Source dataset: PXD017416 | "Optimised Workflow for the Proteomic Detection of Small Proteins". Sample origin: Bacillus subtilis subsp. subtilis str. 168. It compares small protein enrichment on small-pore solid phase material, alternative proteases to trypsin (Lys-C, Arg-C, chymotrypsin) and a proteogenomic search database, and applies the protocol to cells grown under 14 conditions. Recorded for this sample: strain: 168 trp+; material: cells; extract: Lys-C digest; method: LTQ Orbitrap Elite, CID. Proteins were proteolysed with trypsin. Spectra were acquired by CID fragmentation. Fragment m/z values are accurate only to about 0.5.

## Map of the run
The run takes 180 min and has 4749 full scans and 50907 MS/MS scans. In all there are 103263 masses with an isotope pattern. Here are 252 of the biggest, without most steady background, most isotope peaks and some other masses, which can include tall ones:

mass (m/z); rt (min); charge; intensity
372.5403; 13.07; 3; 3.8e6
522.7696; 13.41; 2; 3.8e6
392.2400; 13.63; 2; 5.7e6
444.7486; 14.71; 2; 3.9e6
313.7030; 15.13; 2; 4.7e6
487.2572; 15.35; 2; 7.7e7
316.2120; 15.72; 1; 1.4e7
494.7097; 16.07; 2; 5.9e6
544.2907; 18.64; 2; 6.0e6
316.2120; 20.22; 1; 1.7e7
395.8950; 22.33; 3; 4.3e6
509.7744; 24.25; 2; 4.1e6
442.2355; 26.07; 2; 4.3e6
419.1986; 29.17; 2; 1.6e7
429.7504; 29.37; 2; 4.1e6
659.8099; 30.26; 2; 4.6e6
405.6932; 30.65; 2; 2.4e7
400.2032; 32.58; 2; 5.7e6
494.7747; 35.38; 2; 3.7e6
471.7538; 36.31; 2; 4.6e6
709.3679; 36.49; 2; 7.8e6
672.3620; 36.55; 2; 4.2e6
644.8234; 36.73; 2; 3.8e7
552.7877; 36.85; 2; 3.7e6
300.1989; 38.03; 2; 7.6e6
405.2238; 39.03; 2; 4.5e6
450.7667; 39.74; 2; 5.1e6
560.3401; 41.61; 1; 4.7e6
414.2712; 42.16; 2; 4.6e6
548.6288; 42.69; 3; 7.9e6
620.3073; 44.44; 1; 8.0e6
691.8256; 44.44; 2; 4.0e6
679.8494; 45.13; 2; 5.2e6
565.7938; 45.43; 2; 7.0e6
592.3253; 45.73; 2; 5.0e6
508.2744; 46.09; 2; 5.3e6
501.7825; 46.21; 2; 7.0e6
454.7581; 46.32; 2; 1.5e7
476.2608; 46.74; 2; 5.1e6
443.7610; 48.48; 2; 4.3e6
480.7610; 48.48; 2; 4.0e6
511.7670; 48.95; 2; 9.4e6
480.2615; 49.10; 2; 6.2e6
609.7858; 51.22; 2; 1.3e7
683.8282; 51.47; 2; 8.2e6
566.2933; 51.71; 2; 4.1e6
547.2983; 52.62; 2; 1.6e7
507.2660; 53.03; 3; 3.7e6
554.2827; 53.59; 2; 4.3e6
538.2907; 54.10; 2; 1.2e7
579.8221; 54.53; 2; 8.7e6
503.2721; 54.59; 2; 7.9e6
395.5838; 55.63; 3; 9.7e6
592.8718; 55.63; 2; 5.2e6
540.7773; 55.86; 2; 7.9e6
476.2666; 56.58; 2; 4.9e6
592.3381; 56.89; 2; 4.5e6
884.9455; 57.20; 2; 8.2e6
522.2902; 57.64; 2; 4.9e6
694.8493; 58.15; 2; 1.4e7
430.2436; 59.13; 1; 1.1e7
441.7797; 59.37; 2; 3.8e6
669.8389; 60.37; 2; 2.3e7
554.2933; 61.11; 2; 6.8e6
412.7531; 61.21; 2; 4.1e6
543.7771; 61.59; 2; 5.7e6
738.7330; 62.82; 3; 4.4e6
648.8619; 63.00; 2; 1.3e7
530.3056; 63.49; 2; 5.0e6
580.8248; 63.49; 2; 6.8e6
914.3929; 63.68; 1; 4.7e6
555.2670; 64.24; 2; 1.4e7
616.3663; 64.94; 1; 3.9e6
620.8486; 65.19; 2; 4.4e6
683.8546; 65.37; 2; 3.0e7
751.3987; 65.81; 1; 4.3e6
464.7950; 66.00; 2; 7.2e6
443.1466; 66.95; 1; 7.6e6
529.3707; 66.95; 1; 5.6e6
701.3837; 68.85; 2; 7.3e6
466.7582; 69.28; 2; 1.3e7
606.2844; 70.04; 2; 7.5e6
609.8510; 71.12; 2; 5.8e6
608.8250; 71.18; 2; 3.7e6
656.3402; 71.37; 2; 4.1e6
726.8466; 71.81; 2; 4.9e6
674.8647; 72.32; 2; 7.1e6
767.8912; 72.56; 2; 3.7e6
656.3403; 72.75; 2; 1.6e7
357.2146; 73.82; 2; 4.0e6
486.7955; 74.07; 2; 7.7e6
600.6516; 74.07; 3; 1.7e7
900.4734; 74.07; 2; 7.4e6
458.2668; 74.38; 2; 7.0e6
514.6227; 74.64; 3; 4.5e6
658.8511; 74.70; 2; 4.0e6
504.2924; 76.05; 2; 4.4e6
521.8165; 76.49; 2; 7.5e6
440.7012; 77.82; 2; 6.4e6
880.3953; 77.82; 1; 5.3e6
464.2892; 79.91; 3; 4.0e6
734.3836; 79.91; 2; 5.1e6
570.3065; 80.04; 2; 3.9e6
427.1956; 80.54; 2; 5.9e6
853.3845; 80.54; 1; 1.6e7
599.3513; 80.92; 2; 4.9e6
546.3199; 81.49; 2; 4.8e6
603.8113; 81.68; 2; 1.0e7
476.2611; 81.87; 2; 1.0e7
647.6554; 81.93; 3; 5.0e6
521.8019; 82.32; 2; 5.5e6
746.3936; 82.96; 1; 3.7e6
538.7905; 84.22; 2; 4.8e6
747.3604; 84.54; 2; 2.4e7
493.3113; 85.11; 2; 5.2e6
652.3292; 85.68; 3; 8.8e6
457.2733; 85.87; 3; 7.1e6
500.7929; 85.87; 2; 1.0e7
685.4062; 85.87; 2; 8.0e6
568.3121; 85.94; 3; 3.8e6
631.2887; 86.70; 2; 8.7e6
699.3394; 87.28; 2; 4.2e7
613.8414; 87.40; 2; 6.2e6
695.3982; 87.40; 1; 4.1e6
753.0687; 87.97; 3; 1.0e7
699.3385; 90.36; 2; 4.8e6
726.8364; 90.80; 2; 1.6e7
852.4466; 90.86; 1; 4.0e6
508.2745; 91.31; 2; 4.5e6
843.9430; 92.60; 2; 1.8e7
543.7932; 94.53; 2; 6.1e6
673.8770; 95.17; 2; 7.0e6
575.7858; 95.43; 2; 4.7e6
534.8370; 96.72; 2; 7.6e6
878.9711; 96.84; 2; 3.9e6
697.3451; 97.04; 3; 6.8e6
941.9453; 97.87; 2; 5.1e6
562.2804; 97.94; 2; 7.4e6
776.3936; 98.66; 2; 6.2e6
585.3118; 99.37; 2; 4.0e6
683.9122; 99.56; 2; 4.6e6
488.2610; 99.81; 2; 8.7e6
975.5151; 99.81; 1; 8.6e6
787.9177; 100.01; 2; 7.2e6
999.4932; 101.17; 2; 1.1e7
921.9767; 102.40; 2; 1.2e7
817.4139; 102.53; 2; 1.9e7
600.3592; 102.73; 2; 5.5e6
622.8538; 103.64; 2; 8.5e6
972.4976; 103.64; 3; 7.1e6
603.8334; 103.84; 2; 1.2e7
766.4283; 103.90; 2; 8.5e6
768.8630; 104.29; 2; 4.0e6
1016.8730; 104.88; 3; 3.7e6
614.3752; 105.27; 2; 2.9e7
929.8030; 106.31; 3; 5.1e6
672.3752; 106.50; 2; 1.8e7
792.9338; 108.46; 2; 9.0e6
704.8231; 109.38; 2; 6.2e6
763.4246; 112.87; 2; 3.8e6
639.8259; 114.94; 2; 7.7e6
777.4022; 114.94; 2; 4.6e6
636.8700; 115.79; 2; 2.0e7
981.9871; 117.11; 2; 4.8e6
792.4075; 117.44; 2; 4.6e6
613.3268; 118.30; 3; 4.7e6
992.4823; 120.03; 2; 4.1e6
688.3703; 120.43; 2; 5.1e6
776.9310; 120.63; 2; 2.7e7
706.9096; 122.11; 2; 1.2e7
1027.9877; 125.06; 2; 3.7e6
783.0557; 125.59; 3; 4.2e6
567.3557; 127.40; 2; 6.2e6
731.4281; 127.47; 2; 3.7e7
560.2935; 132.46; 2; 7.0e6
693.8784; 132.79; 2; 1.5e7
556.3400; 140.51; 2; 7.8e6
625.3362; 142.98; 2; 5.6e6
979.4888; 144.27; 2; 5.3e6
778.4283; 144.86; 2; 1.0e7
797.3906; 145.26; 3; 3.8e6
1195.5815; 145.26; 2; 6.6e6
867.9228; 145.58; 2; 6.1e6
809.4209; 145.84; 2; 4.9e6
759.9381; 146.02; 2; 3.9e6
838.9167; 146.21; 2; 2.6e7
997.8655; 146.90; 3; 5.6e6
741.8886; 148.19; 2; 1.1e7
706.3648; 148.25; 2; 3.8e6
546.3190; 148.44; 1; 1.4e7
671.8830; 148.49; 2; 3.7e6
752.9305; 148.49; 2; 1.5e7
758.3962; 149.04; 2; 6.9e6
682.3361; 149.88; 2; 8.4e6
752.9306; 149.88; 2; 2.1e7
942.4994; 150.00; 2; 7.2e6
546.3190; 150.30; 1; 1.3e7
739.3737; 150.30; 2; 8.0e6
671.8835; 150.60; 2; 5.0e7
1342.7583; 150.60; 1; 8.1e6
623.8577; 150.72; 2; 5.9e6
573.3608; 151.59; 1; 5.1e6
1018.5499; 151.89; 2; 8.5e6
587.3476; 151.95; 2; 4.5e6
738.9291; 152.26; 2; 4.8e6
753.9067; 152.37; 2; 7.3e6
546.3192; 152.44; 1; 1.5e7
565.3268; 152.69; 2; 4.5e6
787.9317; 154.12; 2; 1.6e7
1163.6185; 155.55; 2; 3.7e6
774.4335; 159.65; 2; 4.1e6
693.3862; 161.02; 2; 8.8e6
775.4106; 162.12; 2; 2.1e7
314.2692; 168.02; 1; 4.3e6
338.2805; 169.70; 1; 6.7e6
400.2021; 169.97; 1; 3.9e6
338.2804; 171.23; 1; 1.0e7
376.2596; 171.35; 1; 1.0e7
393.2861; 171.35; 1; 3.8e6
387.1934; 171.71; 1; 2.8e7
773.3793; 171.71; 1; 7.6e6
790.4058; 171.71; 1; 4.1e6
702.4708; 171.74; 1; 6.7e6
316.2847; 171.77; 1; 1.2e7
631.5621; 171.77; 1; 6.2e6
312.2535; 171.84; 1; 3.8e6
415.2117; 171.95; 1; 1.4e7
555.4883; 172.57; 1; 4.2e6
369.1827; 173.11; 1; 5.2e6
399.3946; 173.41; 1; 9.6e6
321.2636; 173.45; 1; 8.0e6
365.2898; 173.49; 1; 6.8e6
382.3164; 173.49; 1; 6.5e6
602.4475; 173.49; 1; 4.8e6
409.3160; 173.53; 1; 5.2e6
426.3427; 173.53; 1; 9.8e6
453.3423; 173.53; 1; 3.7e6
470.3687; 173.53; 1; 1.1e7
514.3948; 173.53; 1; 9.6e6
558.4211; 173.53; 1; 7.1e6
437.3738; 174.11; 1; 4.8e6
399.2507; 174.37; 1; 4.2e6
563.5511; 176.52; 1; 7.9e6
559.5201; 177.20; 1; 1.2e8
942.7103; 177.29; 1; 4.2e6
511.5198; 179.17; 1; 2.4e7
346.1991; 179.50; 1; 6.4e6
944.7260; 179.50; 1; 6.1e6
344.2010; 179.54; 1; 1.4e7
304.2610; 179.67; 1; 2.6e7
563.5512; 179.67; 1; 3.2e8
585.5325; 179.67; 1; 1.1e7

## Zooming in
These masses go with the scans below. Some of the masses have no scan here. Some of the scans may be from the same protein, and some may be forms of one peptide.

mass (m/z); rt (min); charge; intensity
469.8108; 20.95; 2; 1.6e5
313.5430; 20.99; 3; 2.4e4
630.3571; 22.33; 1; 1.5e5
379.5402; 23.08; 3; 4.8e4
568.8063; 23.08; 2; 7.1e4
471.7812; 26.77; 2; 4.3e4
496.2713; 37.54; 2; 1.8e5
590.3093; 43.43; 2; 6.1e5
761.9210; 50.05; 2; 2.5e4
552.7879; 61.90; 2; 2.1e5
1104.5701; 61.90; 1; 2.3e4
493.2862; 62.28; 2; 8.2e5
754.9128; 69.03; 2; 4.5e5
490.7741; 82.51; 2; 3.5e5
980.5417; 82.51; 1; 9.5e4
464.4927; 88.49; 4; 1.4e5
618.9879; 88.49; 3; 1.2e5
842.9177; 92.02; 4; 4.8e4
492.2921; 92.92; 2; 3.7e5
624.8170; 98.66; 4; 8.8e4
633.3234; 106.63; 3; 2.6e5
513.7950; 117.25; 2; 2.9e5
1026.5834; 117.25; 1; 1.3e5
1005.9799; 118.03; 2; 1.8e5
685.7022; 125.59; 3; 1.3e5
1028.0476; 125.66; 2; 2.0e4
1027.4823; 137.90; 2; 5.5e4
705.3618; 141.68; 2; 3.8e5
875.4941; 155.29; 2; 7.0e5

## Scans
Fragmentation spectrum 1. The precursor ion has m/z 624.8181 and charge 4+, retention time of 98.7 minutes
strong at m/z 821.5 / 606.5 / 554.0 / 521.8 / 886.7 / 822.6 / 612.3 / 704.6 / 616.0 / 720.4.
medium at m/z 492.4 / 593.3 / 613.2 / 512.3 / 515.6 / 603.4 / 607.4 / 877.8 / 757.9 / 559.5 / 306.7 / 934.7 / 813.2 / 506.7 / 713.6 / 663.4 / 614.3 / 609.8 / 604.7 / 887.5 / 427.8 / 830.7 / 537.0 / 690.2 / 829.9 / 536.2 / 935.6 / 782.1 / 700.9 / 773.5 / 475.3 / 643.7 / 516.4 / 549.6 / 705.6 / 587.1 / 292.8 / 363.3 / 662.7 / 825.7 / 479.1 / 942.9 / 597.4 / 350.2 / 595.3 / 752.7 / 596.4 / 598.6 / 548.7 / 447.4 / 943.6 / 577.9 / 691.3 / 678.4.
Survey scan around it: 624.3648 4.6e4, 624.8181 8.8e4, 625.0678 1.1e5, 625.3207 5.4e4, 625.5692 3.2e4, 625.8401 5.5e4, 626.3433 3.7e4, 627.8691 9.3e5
Hits:
* [+43.0058]-RQFHIEEIDLTHLTGSEQTAK (prob. 0.75)
Source protein: Surfactin synthase subunit 3 (srfAC, Q08787), if the peptide is right
Matched peaks:
y4: 447.4
y6: 663.4
y7: 720.4
y8: 821.5
y9: 934.7
y11++: 587.1
y12++: 643.7
y13++: 700.9
y16++: 886.7
b3: 475.3
b7++: 492.4
b9++: 606.5
b11++: 713.6
b12++: 782.1
b12+++: 521.8
b11-H2O++: 704.6
b4 or b15+++: 612.3
y8 iso1: 822.6
y9 iso1: 935.6

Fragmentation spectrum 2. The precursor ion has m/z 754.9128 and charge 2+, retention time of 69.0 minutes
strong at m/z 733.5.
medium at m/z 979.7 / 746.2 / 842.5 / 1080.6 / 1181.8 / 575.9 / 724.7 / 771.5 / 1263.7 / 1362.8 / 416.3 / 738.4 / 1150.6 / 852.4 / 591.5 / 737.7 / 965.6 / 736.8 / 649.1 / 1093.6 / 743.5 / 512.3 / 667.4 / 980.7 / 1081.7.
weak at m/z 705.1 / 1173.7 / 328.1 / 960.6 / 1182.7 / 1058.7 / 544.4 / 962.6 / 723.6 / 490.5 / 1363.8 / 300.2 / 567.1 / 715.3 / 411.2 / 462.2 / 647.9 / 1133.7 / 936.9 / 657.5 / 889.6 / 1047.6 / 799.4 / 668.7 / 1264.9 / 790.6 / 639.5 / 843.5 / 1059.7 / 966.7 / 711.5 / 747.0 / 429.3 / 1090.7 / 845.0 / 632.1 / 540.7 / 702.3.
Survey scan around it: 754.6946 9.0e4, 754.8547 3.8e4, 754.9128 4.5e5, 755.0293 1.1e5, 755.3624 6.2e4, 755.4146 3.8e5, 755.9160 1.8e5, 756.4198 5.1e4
Hits:
* [+43.0058]-GNITTHANIQGLVK (prob. 0.85)
Source protein: Surfactin synthase subunit 3 (srfAC, Q08787)
Matched peaks:
y4: 416.3
y5: 544.4
y6: 657.5
y7: 771.5
y8: 842.5
y9: 979.7
y9++: 490.5
y10: 1080.6
y11: 1181.8
y11++: 591.5
y12++: 647.9
y13++: 705.1
b3: 328.1
b4: 429.3
b6: 667.4
b7: 738.4
b8: 852.4
b9: 965.6
b10: 1093.6
b11: 1150.6
b11++: 575.9
b12: 1263.7
b13: 1362.8
y9-NH3: 962.6
b4-H2O: 411.2
b5-H2O: 512.3
b11-NH3: 1133.7
a3: 300.2
precursor-H2O++: 746.2
y8 iso1: 843.5
b9 iso1: 966.7
y9 iso1: 980.7
y10 iso1: 1081.7
y11 iso1: 1182.7
b12 iso1: 1264.9
b13 iso1: 1363.8

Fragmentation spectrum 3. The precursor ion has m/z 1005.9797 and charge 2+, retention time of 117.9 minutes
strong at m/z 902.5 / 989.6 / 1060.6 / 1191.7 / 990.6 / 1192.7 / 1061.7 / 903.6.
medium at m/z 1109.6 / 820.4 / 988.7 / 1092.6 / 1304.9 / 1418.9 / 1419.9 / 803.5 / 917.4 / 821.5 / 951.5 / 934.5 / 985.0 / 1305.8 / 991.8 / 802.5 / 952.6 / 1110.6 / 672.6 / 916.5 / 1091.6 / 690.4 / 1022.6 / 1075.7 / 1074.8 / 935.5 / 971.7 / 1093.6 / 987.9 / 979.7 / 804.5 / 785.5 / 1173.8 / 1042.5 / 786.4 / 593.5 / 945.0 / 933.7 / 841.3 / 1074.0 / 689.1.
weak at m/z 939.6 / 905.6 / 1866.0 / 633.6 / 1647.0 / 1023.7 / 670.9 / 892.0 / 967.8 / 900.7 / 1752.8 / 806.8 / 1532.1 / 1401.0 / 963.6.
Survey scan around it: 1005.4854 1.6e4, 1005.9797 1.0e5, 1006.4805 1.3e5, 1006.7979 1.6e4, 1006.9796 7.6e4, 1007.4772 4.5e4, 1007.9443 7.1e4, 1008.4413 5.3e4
Hits:
* SNYDLNLMASPGDEMLIK (prob. 0.99)
Source protein: Surfactin synthase subunit 3 (srfAC, Q08787)
Matched peaks:
y5: 633.6
y8: 902.5
y9: 989.6
y10: 1060.6
y11: 1191.7
y12: 1304.9
y13: 1418.9
y15: 1647.0
y16++: 905.6
b7: 820.4
b8: 951.5
b9: 1022.6
b10: 1109.6
y9-H2O: 971.7
y11-H2O: 1173.8
b6-NH3: 690.4
b7-H2O: 802.5
b7-NH3: 803.5
b8-H2O: 933.7
b8-NH3: 934.5
b10-H2O: 1091.6
b10-NH3: 1092.6
b7-NH3 iso1: 804.5
b7 iso1: 821.5
y8 iso1: 903.6
b8-NH3 iso1: 935.5
b8 iso1: 952.6
y9 iso1: 990.6
b9 iso1: 1023.7
y10 iso1: 1061.7
b10-NH3 iso1: 1093.6
b10 iso1: 1110.6
y11 iso1: 1192.7
y12 iso1: 1305.8
y13 iso1: 1419.9

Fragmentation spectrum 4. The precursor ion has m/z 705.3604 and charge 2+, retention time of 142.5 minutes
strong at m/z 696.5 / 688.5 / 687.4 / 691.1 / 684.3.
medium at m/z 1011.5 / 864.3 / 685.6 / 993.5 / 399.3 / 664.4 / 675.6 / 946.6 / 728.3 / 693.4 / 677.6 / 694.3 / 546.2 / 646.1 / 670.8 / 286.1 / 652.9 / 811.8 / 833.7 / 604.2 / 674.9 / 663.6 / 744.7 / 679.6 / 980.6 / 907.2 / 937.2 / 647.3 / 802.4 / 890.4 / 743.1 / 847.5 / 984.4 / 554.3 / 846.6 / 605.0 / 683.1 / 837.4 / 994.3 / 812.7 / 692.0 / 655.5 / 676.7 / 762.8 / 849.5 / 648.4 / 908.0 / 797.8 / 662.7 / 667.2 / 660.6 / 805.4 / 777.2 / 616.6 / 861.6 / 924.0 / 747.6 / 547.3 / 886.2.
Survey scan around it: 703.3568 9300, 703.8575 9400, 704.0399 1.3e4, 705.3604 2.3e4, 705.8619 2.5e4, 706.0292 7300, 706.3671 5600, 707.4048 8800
Hits:
* [+43.0058]-ELLFSLSEAETK (prob. 0.85)
Source protein: Surfactin synthase subunit 3 (srfAC, Q08787)
Matched peaks:
y6: 664.4
y7: 777.2
y8: 864.3
y9: 1011.5
b2: 286.1
b3: 399.3
b4: 546.2
precursor-H2O++: 696.5
b4 iso1: 547.3

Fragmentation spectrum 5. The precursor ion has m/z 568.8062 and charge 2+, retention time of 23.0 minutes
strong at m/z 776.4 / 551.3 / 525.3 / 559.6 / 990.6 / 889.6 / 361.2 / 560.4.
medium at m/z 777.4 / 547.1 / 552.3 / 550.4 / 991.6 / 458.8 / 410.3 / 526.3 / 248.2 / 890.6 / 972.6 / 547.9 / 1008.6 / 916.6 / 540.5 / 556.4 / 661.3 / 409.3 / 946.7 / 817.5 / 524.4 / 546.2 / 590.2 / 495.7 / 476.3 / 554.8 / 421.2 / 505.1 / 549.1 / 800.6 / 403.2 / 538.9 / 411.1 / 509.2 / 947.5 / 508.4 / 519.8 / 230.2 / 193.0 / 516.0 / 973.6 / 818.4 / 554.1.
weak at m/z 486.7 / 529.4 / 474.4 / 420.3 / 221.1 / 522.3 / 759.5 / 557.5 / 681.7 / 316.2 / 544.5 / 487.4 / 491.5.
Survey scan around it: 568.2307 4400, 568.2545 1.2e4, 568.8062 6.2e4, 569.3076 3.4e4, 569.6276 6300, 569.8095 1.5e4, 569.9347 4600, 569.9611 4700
Hits:
* GYVNRADLTK (prob. 0.99)
Source protein: Surfactin synthase subunit 3 (srfAC, Q08787)
Matched peaks:
y2: 248.2
y3: 361.2
y4: 476.3
y7: 817.5
y7++: 409.3
y8: 916.6
y8++: 458.8
y9++: 540.5
b2: 221.1
b6: 661.3
b7: 776.4
b8: 889.6
b9: 990.6
y2-H2O: 230.2
y5-H2O: 529.4
b7-NH3: 759.5
b9-H2O: 972.6
precursor-H2O++: 559.6
b7 iso1: 777.4
y7 iso1: 818.4
b8 iso1: 890.6
b9 iso1: 991.6

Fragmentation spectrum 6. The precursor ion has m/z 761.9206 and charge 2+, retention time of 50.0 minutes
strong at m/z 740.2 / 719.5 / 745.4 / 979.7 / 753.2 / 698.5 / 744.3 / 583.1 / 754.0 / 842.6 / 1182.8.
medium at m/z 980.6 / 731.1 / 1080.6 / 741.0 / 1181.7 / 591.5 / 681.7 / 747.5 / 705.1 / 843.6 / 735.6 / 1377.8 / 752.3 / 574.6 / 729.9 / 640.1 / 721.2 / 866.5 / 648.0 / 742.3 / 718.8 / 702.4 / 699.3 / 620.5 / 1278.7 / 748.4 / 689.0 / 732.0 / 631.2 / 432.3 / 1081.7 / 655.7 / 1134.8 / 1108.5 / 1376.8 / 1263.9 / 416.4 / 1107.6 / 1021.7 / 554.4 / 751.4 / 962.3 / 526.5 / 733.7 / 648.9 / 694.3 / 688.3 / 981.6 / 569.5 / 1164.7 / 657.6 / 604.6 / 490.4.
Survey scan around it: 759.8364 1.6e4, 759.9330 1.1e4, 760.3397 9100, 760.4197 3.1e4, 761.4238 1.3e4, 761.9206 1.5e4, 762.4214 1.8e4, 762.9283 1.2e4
Relative to scan 2, the neutral mass is about 14.02 Da heavier. Shared peaks include scan 2's y6, y8, y9, y10, y11, y11++, y12++ and y13++. Moved by the same mass: that scan's b6 to 681.7, b7 to 752.3, b8 to 866.5, b10 to 1107.6, b11 to 1164.7.
Hits:
* [+57.0215]-GNITTHANIQGLVK (prob. 0.60)
Source protein: Surfactin synthase subunit 3 (srfAC, Q08787), if the peptide is right
Matched peaks:
y4: 416.4
y6: 657.6
y8: 842.6
y9: 979.7
y10: 1080.6
y11: 1181.7
y11++: 591.5
y12++: 648.0
y13++: 705.1
b6: 681.7
b7: 752.3
b8: 866.5
b10: 1107.6
b11: 1164.7
b11++: 583.1
b13: 1376.8
y9++ or b9++: 490.4
b5-H2O or y5-H2O: 526.5
precursor-H2O++: 753.2
y8 iso1: 843.6
y9 iso1: 980.6
y10 iso1: 1081.7

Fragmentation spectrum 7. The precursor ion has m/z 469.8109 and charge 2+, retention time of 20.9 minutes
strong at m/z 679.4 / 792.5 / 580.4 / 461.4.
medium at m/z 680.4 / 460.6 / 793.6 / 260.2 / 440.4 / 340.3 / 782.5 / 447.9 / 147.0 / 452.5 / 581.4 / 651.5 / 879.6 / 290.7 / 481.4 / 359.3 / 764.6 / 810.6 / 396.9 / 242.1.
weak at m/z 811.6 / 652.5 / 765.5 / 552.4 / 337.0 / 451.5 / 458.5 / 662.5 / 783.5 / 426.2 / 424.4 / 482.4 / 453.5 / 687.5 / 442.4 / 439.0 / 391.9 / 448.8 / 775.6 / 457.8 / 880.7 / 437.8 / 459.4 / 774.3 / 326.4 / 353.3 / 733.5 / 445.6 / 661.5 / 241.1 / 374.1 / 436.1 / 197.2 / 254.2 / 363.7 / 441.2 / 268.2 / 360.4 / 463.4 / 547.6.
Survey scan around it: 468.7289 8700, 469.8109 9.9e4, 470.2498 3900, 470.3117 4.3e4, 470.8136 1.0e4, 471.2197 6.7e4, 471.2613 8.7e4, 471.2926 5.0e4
Hits:
* RPVQVVLK (prob. 0.99)
Source protein: Surfactin synthase subunit 3 (srfAC, Q08787)
Matched peaks:
y1: 147.0
y2: 260.2
y3: 359.3
y4: 458.5
y7: 782.5
b2: 254.2
b3: 353.3
b4: 481.4
b5: 580.4
b6: 679.4
b6++: 340.3
b7: 792.5
y4-H2O: 440.4
b6-H2O: 661.5
b7-NH3: 775.6
a5: 552.4
a6: 651.5
precursor-H2O++: 460.6
y3 iso1: 360.4
y4-H2O iso1: 441.2
b4 iso1: 482.4
b5 iso1: 581.4
b6 iso1: 680.4
y7 iso1: 783.5
b7 iso1: 793.6

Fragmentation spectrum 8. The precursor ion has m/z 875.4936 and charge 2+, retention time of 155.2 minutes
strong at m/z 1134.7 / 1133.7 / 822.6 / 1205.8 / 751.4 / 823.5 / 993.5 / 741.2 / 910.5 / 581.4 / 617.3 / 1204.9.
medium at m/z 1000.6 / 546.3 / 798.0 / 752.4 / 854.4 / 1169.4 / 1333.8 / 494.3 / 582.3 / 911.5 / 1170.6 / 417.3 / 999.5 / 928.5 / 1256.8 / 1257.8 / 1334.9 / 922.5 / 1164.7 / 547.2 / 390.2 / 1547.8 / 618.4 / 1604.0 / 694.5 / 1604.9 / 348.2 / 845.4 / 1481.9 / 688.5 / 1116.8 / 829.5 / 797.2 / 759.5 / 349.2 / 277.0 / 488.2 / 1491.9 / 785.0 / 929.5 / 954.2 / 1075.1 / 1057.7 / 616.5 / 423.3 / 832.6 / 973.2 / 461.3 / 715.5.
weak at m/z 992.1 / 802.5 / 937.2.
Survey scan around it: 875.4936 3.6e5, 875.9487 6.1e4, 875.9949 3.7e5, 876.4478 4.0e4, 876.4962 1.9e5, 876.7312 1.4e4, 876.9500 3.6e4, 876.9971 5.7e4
Hits:
* [+43.0058]-LLFEAPTIAGISAYLK (prob. 0.85)
Source protein: Surfactin synthase subunit 3 (srfAC, Q08787)
Matched peaks:
y3: 423.3
y4: 494.3
y5: 581.4
y6: 694.5
y7: 751.4
y8: 822.6
y11: 1133.7
y12: 1204.9
y13: 1333.8
y14++: 741.2
b3: 417.3
b4: 546.3
b5: 617.3
b8: 928.5
b9: 999.5
b12: 1256.8
b15: 1604.0
y11-NH3: 1116.8
b8-H2O: 910.5
b5 iso1: 618.4
y7 iso1: 752.4
y8 iso1: 823.5
b8-H2O iso1: 911.5
b8 iso1: 929.5
b12 iso1: 1257.8
y13 iso1: 1334.9
b15 iso1: 1604.9

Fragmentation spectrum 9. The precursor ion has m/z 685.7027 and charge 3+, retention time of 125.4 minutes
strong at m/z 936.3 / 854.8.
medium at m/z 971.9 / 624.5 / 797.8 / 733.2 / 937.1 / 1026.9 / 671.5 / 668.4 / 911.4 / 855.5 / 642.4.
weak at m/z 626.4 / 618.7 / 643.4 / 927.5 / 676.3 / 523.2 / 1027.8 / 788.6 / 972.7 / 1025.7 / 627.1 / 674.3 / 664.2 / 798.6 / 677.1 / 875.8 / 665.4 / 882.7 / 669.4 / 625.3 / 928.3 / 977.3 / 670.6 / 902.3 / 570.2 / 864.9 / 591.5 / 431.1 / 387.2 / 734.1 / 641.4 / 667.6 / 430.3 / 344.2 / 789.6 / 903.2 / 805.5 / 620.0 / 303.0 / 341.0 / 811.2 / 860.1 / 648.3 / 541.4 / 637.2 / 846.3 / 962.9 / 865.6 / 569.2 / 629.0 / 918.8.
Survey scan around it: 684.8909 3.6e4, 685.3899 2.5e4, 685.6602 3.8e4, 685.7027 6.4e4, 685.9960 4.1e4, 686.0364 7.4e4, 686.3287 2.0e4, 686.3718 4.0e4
Hits:
* LAYNENVFDEAFILRLK (prob. 0.99)
Source protein: Surfactin synthase subunit 3 (srfAC, Q08787)
Matched peaks:
y5: 642.4
y10++: 626.4
y12++: 733.2
y13++: 797.8
y14++: 854.8
y15++: 936.3
y16++: 971.9
y5-H2O or y15+++: 624.5

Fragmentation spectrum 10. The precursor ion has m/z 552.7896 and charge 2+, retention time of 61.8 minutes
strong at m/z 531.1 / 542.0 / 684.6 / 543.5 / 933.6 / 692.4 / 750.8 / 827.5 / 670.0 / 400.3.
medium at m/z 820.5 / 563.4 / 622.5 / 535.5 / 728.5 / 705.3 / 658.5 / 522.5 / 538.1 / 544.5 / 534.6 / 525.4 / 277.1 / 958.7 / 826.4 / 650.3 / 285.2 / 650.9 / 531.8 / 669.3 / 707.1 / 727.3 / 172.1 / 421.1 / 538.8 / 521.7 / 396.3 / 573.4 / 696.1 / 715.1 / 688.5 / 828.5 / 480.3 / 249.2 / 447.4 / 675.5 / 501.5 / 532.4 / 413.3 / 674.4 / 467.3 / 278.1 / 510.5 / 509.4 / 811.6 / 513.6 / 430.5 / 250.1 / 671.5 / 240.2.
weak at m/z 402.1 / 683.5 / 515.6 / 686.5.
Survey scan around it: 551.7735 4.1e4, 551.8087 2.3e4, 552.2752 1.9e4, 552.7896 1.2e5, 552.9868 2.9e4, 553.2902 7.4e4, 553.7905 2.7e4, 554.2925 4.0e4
Hits:
* [+43.0058]-QLQEYPGVK (prob. 0.90)
Source protein: Surfactin synthase subunit 3 (srfAC, Q08787)
Matched peaks:
y4: 400.3
y5: 563.4
y6: 692.4
y7: 820.5
y8: 933.6
y8++: 467.3
b1: 172.1
b2: 285.2
b3: 413.3
b5: 705.3
b8: 958.7
y6-H2O: 674.4
b3-NH3: 396.3
b4-NH3: 525.4
b5-NH3: 688.5
precursor-H2O++: 543.5

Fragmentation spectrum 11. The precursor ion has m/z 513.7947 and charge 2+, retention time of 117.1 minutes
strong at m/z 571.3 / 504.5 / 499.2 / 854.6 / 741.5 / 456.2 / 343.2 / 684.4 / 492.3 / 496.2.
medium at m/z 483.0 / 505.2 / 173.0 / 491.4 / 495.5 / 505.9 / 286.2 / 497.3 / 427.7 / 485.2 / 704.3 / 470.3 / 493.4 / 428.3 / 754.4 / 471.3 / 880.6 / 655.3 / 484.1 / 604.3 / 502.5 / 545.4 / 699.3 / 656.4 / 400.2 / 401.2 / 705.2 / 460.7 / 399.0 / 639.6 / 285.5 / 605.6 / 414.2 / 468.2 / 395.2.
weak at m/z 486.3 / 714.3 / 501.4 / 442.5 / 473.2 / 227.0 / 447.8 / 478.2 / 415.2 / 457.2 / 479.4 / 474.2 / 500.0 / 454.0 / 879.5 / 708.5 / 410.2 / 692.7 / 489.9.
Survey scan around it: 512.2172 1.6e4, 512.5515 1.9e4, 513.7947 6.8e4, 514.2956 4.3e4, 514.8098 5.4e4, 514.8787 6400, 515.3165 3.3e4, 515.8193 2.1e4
Hits:
* [+43.0058]-ELGIDLPVK (prob. 0.85)
Source protein: Surfactin synthase subunit 3 (srfAC, Q08787)
Matched peaks:
y5: 571.3
y7: 741.5
y8: 854.6
y8++: 427.7
b1: 173.0
b2 or y5++: 286.2
b3 or y3: 343.2
y4 or b4: 456.2
y6 or b6: 684.4
precursor-H2O++: 504.5

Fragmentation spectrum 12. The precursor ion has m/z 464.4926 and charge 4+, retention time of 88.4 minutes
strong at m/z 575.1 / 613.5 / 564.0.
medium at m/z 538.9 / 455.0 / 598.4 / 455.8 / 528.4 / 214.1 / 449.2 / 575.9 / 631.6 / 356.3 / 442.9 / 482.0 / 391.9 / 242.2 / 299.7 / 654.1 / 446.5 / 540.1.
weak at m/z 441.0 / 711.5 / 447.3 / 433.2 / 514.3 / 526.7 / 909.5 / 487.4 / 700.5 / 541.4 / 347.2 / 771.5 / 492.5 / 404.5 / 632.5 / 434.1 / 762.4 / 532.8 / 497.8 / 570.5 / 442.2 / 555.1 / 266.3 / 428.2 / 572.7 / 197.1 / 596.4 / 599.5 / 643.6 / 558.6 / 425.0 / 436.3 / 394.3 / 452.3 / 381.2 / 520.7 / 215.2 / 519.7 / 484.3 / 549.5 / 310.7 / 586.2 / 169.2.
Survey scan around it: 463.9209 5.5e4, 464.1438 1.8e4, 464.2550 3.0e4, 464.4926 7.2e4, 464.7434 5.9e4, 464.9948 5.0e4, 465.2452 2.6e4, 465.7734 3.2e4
Hits:
* QIGIHDDFFALGGHSLK (prob. 0.99)
Source protein: Surfactin synthase subunit 3 (srfAC, Q08787)
Matched peaks:
y3: 347.2
y5: 541.4
y6: 598.4
y7: 711.5
y7++: 356.3
y8++: 391.9
y11++: 596.4
y12++: 654.1
b2: 242.2
b7-NH3: 762.4
b8-H2O++: 455.0
b9-H2O++: 528.4
b10-H2O++: 564.0
a2: 214.1
y10++ or y15+++: 538.9
y6 iso1: 599.5

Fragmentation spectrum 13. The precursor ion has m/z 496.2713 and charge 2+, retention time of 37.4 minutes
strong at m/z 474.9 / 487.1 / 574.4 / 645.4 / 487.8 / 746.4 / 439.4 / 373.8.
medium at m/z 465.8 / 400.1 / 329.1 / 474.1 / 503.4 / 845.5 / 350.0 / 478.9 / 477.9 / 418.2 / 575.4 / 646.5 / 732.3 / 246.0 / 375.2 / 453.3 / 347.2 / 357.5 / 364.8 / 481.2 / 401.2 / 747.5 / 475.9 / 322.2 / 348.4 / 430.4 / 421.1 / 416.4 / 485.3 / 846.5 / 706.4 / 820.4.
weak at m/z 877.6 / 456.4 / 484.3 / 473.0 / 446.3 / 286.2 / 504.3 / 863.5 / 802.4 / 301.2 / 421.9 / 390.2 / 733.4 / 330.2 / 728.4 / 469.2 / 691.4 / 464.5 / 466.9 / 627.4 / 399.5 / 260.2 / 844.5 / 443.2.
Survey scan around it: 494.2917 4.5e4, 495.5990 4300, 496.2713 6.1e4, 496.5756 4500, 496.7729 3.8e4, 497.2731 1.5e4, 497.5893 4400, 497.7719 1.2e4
Hits:
* [+43.0058]-AMTAASRIK (prob. 0.85)
Source protein: Surfactin synthase subunit 3 (srfAC, Q08787)
Matched peaks:
y2: 260.2
y3: 416.4
y4: 503.4
y5: 574.4
y6: 645.4
y7: 746.4
y7++: 373.8
y8: 877.6
y8++: 439.4
b2: 246.0
b3: 347.2
b4: 418.2
b7: 732.3
b8: 845.5
y4-H2O: 485.3
y6-H2O: 627.4
y7-H2O: 728.4
b3-H2O: 329.1
b4-H2O: 400.1
precursor-H2O++: 487.1
b4-H2O iso1: 401.2
y4 iso1: 504.3
y5 iso1: 575.4
y6 iso1: 646.5
b7 iso1: 733.4
y7 iso1: 747.5
b8 iso1: 846.5

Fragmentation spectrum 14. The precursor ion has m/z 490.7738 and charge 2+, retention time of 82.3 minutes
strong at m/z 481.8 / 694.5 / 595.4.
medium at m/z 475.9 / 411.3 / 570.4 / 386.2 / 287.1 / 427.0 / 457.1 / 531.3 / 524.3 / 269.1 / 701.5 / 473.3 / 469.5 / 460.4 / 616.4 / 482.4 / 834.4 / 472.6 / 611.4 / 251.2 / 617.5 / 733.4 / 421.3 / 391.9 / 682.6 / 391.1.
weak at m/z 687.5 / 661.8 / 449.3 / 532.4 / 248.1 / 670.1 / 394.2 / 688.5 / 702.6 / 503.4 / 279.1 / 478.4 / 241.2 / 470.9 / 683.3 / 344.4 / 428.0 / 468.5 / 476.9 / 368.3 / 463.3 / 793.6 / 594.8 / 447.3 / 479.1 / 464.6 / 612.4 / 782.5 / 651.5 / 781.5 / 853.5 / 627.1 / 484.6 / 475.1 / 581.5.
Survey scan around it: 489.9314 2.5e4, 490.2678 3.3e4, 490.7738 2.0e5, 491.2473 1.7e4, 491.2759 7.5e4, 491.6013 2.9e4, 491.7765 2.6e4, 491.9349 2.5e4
Hits:
* [+43.0058]-GSVVALYTK (prob. 0.90)
Source protein: Surfactin synthase subunit 3 (srfAC, Q08787)
Matched peaks:
y2: 248.1
y3: 411.3
y4: 524.3
y5: 595.4
y6: 694.5
y7: 793.6
b3: 287.1
b4: 386.2
b5: 457.1
b6: 570.4
b7: 733.4
b8: 834.4
y3-NH3: 394.2
b3-H2O: 269.1
b4-H2O: 368.3
precursor-H2O++: 481.8

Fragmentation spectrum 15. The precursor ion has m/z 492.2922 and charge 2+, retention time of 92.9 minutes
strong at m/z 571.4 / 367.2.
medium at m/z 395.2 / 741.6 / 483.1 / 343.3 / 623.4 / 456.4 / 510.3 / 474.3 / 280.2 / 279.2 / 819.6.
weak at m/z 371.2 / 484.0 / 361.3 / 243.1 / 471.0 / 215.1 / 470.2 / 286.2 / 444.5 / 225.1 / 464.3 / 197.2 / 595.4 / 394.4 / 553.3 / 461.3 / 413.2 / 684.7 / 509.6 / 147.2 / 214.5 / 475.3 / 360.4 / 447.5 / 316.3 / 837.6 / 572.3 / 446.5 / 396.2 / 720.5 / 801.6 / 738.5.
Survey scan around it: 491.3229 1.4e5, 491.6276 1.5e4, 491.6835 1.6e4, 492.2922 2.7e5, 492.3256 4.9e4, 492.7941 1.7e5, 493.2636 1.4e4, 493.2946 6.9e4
Hits:
* ELGIDLPVK (prob. 0.99)
Source protein: Surfactin synthase subunit 3 (srfAC, Q08787)
Matched peaks:
y3: 343.3
y4: 456.4
y5: 571.4
y5++: 286.2
y7: 741.6
y7++: 371.2
b2: 243.1
b2-H2O: 225.1
b4-H2O: 395.2
b5-H2O: 510.3
b6-H2O: 623.4
b8-H2O: 819.6
a2: 215.1
precursor-H2O++: 483.1
b4-H2O iso1: 396.2
y5 iso1: 572.3

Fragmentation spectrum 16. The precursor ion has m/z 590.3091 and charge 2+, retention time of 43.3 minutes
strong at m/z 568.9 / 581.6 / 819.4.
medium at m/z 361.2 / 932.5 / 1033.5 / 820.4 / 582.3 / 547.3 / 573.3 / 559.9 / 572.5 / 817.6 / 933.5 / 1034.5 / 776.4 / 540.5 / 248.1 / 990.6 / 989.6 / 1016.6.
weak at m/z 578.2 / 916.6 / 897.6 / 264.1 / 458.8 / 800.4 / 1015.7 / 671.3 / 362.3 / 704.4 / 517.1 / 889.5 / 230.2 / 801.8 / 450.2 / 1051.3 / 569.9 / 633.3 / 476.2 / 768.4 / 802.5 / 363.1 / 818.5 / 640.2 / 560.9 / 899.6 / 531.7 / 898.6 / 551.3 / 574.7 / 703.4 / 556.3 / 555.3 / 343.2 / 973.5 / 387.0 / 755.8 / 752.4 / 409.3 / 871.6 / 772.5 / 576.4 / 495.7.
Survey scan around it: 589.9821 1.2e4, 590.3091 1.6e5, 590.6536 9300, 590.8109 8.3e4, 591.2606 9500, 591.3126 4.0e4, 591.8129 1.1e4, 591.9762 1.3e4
Compared with scan 5, the neutral mass is about 43.01 Da heavier. The peaks in common include that scan's y2, y3, y4, y7 and y8. Moved by the same mass: that scan's b2 to 264.1, b6 to 704.4, b7 to 819.4, b8 to 932.5, b9 to 1033.5.
Hits:
* [+43.0058]-GYVNRADLTK (prob. 0.90)
Source protein: Surfactin synthase subunit 3 (srfAC, Q08787)
Matched peaks:
y2: 248.1
y3: 361.2
y4: 476.2
y5: 547.3
y6: 703.4
y7: 817.6
y8: 916.6
b2: 264.1
b5: 633.3
b6: 704.4
b7: 819.4
b8: 932.5
b9: 1033.5
y2-H2O: 230.2
y7-NH3: 800.4
y8-NH3: 899.6
b9-NH3: 1016.6
precursor-H2O++: 581.6
y3 iso1: 362.3
y7 iso1: 818.5
b7 iso1: 820.4
b8 iso1: 933.5
b9 iso1: 1034.5

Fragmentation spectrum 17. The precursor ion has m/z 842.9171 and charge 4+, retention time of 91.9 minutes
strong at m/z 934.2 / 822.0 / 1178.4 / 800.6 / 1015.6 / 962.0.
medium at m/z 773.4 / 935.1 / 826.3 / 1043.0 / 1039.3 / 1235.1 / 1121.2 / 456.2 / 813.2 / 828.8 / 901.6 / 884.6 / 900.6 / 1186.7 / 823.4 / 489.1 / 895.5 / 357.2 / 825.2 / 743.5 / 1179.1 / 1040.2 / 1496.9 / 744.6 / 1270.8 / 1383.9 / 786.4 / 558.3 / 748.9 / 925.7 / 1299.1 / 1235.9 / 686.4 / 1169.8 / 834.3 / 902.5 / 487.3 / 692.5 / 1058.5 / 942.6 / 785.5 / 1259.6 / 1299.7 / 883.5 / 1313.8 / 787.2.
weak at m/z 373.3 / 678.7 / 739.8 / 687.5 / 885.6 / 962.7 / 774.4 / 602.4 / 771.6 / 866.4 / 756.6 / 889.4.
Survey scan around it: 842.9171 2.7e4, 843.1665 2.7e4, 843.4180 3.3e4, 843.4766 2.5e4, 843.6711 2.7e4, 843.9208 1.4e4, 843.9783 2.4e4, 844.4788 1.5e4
Hits:
* [+43.0058]-RLQEQSLQSEPHQYVPLYDIQSQADQPK (prob. 0.25)
Source protein: Surfactin synthase subunit 3 (srfAC, Q08787), if the peptide is right
Matched peaks:
y4: 487.3
y5: 558.3
y6: 686.4
y7: 773.4
y8: 901.6
y17++: 1015.6
b6: 785.5
b14++: 884.6
b15++: 934.2
b17++: 1039.3
b19++: 1178.4
b20++: 1235.1
b22+++: 895.5
b24+++: 962.0
y7 iso1: 774.4
y8 iso1: 902.5

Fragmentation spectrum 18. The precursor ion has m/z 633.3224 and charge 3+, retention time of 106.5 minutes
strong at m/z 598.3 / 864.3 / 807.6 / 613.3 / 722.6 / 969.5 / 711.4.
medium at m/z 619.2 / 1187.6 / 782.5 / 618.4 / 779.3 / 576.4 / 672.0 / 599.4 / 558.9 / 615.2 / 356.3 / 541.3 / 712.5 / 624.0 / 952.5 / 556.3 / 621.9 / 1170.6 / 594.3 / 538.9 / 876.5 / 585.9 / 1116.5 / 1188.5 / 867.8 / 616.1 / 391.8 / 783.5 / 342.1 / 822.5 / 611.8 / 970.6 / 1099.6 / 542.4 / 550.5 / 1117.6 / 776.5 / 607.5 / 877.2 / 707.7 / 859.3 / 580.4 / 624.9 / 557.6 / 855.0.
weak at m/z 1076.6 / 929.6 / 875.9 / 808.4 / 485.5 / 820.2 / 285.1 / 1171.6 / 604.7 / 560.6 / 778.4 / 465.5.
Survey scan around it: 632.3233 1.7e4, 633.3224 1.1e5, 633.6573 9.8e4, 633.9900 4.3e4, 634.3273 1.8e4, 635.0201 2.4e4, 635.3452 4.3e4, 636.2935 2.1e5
Against scan 12, the neutral mass is about 43.00 Da heavier. Recurring here: that scan's y5, y6, y7, y7++ and y8++. Moved by the same mass: scan 12's b2 to 285.1.
Hits:
* [+43.0058]-QIGIHDDFFALGGHSLK (prob. 0.90)
Source protein: Surfactin synthase subunit 3 (srfAC, Q08787)
Matched peaks:
y5: 541.3
y6: 598.3
y7: 711.4
y7++: 356.3
y8: 782.5
y8++: 391.8
y9: 929.6
y9++: 465.5
y10: 1076.6
y13++: 722.6
y14++: 779.3
y15++: 807.6
y16++: 864.3
y16+++: 576.4
b2: 285.1
b3: 342.1
b7: 822.5
b8: 969.5
b8++: 485.5
b9: 1116.5
b9++: 558.9
b10: 1187.6
b10++: 594.3
b14++: 776.5
b16++: 876.5
y6-H2O: 580.4
y16-H2O++: 855.0
b8-NH3: 952.5
b10-NH3: 1170.6
y10++ or y15+++: 538.9
y6 iso1: 599.4
y7 iso1: 712.5
y8 iso1: 783.5
b8 iso1: 970.6
b9 iso1: 1117.6
b10-NH3 iso1: 1171.6
b10 iso1: 1188.5

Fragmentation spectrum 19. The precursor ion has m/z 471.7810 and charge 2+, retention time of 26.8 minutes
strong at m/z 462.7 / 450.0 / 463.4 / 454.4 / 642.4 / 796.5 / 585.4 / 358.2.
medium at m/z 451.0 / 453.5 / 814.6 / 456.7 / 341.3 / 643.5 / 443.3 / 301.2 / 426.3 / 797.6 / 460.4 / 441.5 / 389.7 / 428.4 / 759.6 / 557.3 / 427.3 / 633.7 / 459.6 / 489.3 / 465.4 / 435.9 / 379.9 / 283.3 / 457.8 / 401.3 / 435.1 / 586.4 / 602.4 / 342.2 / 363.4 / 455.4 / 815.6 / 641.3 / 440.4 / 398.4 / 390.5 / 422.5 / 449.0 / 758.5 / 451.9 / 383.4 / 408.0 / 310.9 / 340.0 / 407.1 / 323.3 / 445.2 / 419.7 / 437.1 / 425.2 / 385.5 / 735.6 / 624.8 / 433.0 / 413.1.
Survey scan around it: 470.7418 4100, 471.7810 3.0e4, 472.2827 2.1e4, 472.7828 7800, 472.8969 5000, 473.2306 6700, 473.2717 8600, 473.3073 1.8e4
Hits:
* ALRIMGPGK (prob. 0.99)
Source protein: Surfactin synthase subunit 3 (srfAC, Q08787)
Matched peaks:
y3: 301.2
y4: 358.2
y5: 489.3
y6: 602.4
y7: 758.5
y7++: 379.9
b3: 341.3
b4: 454.4
b5: 585.4
b6: 642.4
b8: 796.5
b3-H2O: 323.3
precursor-H2O++: 462.7
b4 iso1: 455.4
b5 iso1: 586.4
b6 iso1: 643.5
b8 iso1: 797.6

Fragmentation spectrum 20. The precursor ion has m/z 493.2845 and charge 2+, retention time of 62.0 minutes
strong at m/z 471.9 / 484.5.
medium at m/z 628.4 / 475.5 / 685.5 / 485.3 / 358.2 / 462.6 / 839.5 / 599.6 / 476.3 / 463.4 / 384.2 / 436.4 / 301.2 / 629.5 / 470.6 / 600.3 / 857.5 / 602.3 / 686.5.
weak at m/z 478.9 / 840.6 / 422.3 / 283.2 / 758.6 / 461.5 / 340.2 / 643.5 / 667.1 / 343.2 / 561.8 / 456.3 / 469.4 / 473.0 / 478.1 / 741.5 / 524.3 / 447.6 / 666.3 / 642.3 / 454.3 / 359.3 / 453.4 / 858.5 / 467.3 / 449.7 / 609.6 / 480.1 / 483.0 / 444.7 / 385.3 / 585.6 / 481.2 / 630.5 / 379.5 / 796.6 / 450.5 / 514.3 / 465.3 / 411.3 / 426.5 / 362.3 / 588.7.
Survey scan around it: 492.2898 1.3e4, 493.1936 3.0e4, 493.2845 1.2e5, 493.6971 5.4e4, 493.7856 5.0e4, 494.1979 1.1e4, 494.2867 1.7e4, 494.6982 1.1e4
Relative to scan 19, this peptide measures about 43.01 Da heavier. Recurring here: that scan's y3, y4 and y6. Shifted by that mass: that scan's b3 to 384.2, b5 to 628.4, b6 to 685.5, b8 to 839.5.
Hits:
* [+43.0058]-ALRIMGPGK (prob. 0.85)
Source protein: Surfactin synthase subunit 3 (srfAC, Q08787)
Matched peaks:
y3: 301.2
y4: 358.2
y6: 602.3
b3: 384.2
b5: 628.4
b6: 685.5
b8: 839.5
y3-H2O: 283.2
y4-H2O: 340.2
y7-NH3: 741.5
a4: 469.4
precursor-H2O++: 484.5
y4 iso1: 359.3
b3 iso1: 385.3
b5 iso1: 629.5
b6 iso1: 686.5
b8 iso1: 840.6

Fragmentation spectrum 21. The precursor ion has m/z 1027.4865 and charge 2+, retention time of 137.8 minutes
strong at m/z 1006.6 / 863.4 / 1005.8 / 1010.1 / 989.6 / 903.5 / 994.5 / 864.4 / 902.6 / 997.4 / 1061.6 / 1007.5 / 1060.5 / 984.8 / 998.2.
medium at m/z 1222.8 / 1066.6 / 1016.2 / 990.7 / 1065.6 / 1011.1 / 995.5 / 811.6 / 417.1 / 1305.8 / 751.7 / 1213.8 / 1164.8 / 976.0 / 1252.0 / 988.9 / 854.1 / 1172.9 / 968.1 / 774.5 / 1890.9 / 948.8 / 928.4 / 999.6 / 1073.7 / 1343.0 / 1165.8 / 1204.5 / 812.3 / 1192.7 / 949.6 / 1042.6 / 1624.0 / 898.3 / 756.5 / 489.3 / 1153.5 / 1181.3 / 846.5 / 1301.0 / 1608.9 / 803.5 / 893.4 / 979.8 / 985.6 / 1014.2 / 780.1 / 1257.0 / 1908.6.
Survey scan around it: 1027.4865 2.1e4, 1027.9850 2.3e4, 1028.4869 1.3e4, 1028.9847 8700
Hits:
* [+43.0058]-SNYDLNLMASPGDEMLIK (prob. 0.35)
Source protein: Surfactin synthase subunit 3 (srfAC, Q08787), if the peptide is right
Matched peaks:
y8: 902.6
y9: 989.6
y10: 1060.5
b7: 863.4
b8: 994.5
b9: 1065.6
y10-H2O: 1042.6
b7-NH3: 846.5
b17-NH3: 1890.9
b7 iso1: 864.4
y9 iso1: 990.7
b8 iso1: 995.5

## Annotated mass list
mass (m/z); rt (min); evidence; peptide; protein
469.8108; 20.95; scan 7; RPVQVVLK; srfAC
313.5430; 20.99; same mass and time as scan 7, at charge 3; RPVQVVLK; srfAC
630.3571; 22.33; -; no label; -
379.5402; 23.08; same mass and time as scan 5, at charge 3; GYVNRADLTK; srfAC
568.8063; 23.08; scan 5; GYVNRADLTK; srfAC
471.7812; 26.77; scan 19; ALRIMGPGK; srfAC
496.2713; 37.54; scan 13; [+43.0058]-AMTAASRIK; srfAC
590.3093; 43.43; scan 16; [+43.0058]-GYVNRADLTK; srfAC
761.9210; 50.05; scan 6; [+57.0215]-GNITTHANIQGLVK (uncertain); srfAC, if the peptide is right
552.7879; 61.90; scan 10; [+43.0058]-QLQEYPGVK; srfAC
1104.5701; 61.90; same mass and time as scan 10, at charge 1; [+43.0058]-QLQEYPGVK; srfAC
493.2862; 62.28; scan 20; [+43.0058]-ALRIMGPGK; srfAC
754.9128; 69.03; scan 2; [+43.0058]-GNITTHANIQGLVK; srfAC
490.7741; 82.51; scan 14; [+43.0058]-GSVVALYTK; srfAC
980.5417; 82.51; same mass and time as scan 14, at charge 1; [+43.0058]-GSVVALYTK; srfAC
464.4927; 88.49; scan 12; QIGIHDDFFALGGHSLK; srfAC
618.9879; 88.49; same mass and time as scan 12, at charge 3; QIGIHDDFFALGGHSLK; srfAC
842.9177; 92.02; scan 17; [+43.0058]-RLQEQSLQSEPHQYVPLYDIQSQADQPK (only a guess); srfAC, if the peptide is right
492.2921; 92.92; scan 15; ELGIDLPVK; srfAC
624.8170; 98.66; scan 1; [+43.0058]-RQFHIEEIDLTHLTGSEQTAK (uncertain); srfAC, if the peptide is right
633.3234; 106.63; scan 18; [+43.0058]-QIGIHDDFFALGGHSLK; srfAC
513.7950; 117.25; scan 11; [+43.0058]-ELGIDLPVK; srfAC
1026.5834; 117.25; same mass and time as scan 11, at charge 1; [+43.0058]-ELGIDLPVK; srfAC
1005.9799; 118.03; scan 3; SNYDLNLMASPGDEMLIK; srfAC
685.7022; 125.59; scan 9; LAYNENVFDEAFILRLK; srfAC
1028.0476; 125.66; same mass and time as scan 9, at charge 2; LAYNENVFDEAFILRLK; srfAC
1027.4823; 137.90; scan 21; [+43.0058]-SNYDLNLMASPGDEMLIK (only a guess); srfAC, if the peptide is right
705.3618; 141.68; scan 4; [+43.0058]-ELLFSLSEAETK; srfAC
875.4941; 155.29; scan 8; [+43.0058]-LLFEAPTIAGISAYLK; srfAC

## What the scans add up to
- Scans 2, 3, 4, 5, 7, 8, 9, 10, 11, 12, 13, 14, 15, 16, 18, 19 and 20: 13 peptides of Surfactin synthase subunit 3 (srfAC, Q08787). These scans cover residues 77-84, 230-241, 384-418, 514-522, 624-637, 740-748, 816-825, 879-887, 989-1014 and 1016-1040 of its 1275 residues. Scans 1, 6, 17 and 21 may belong here too.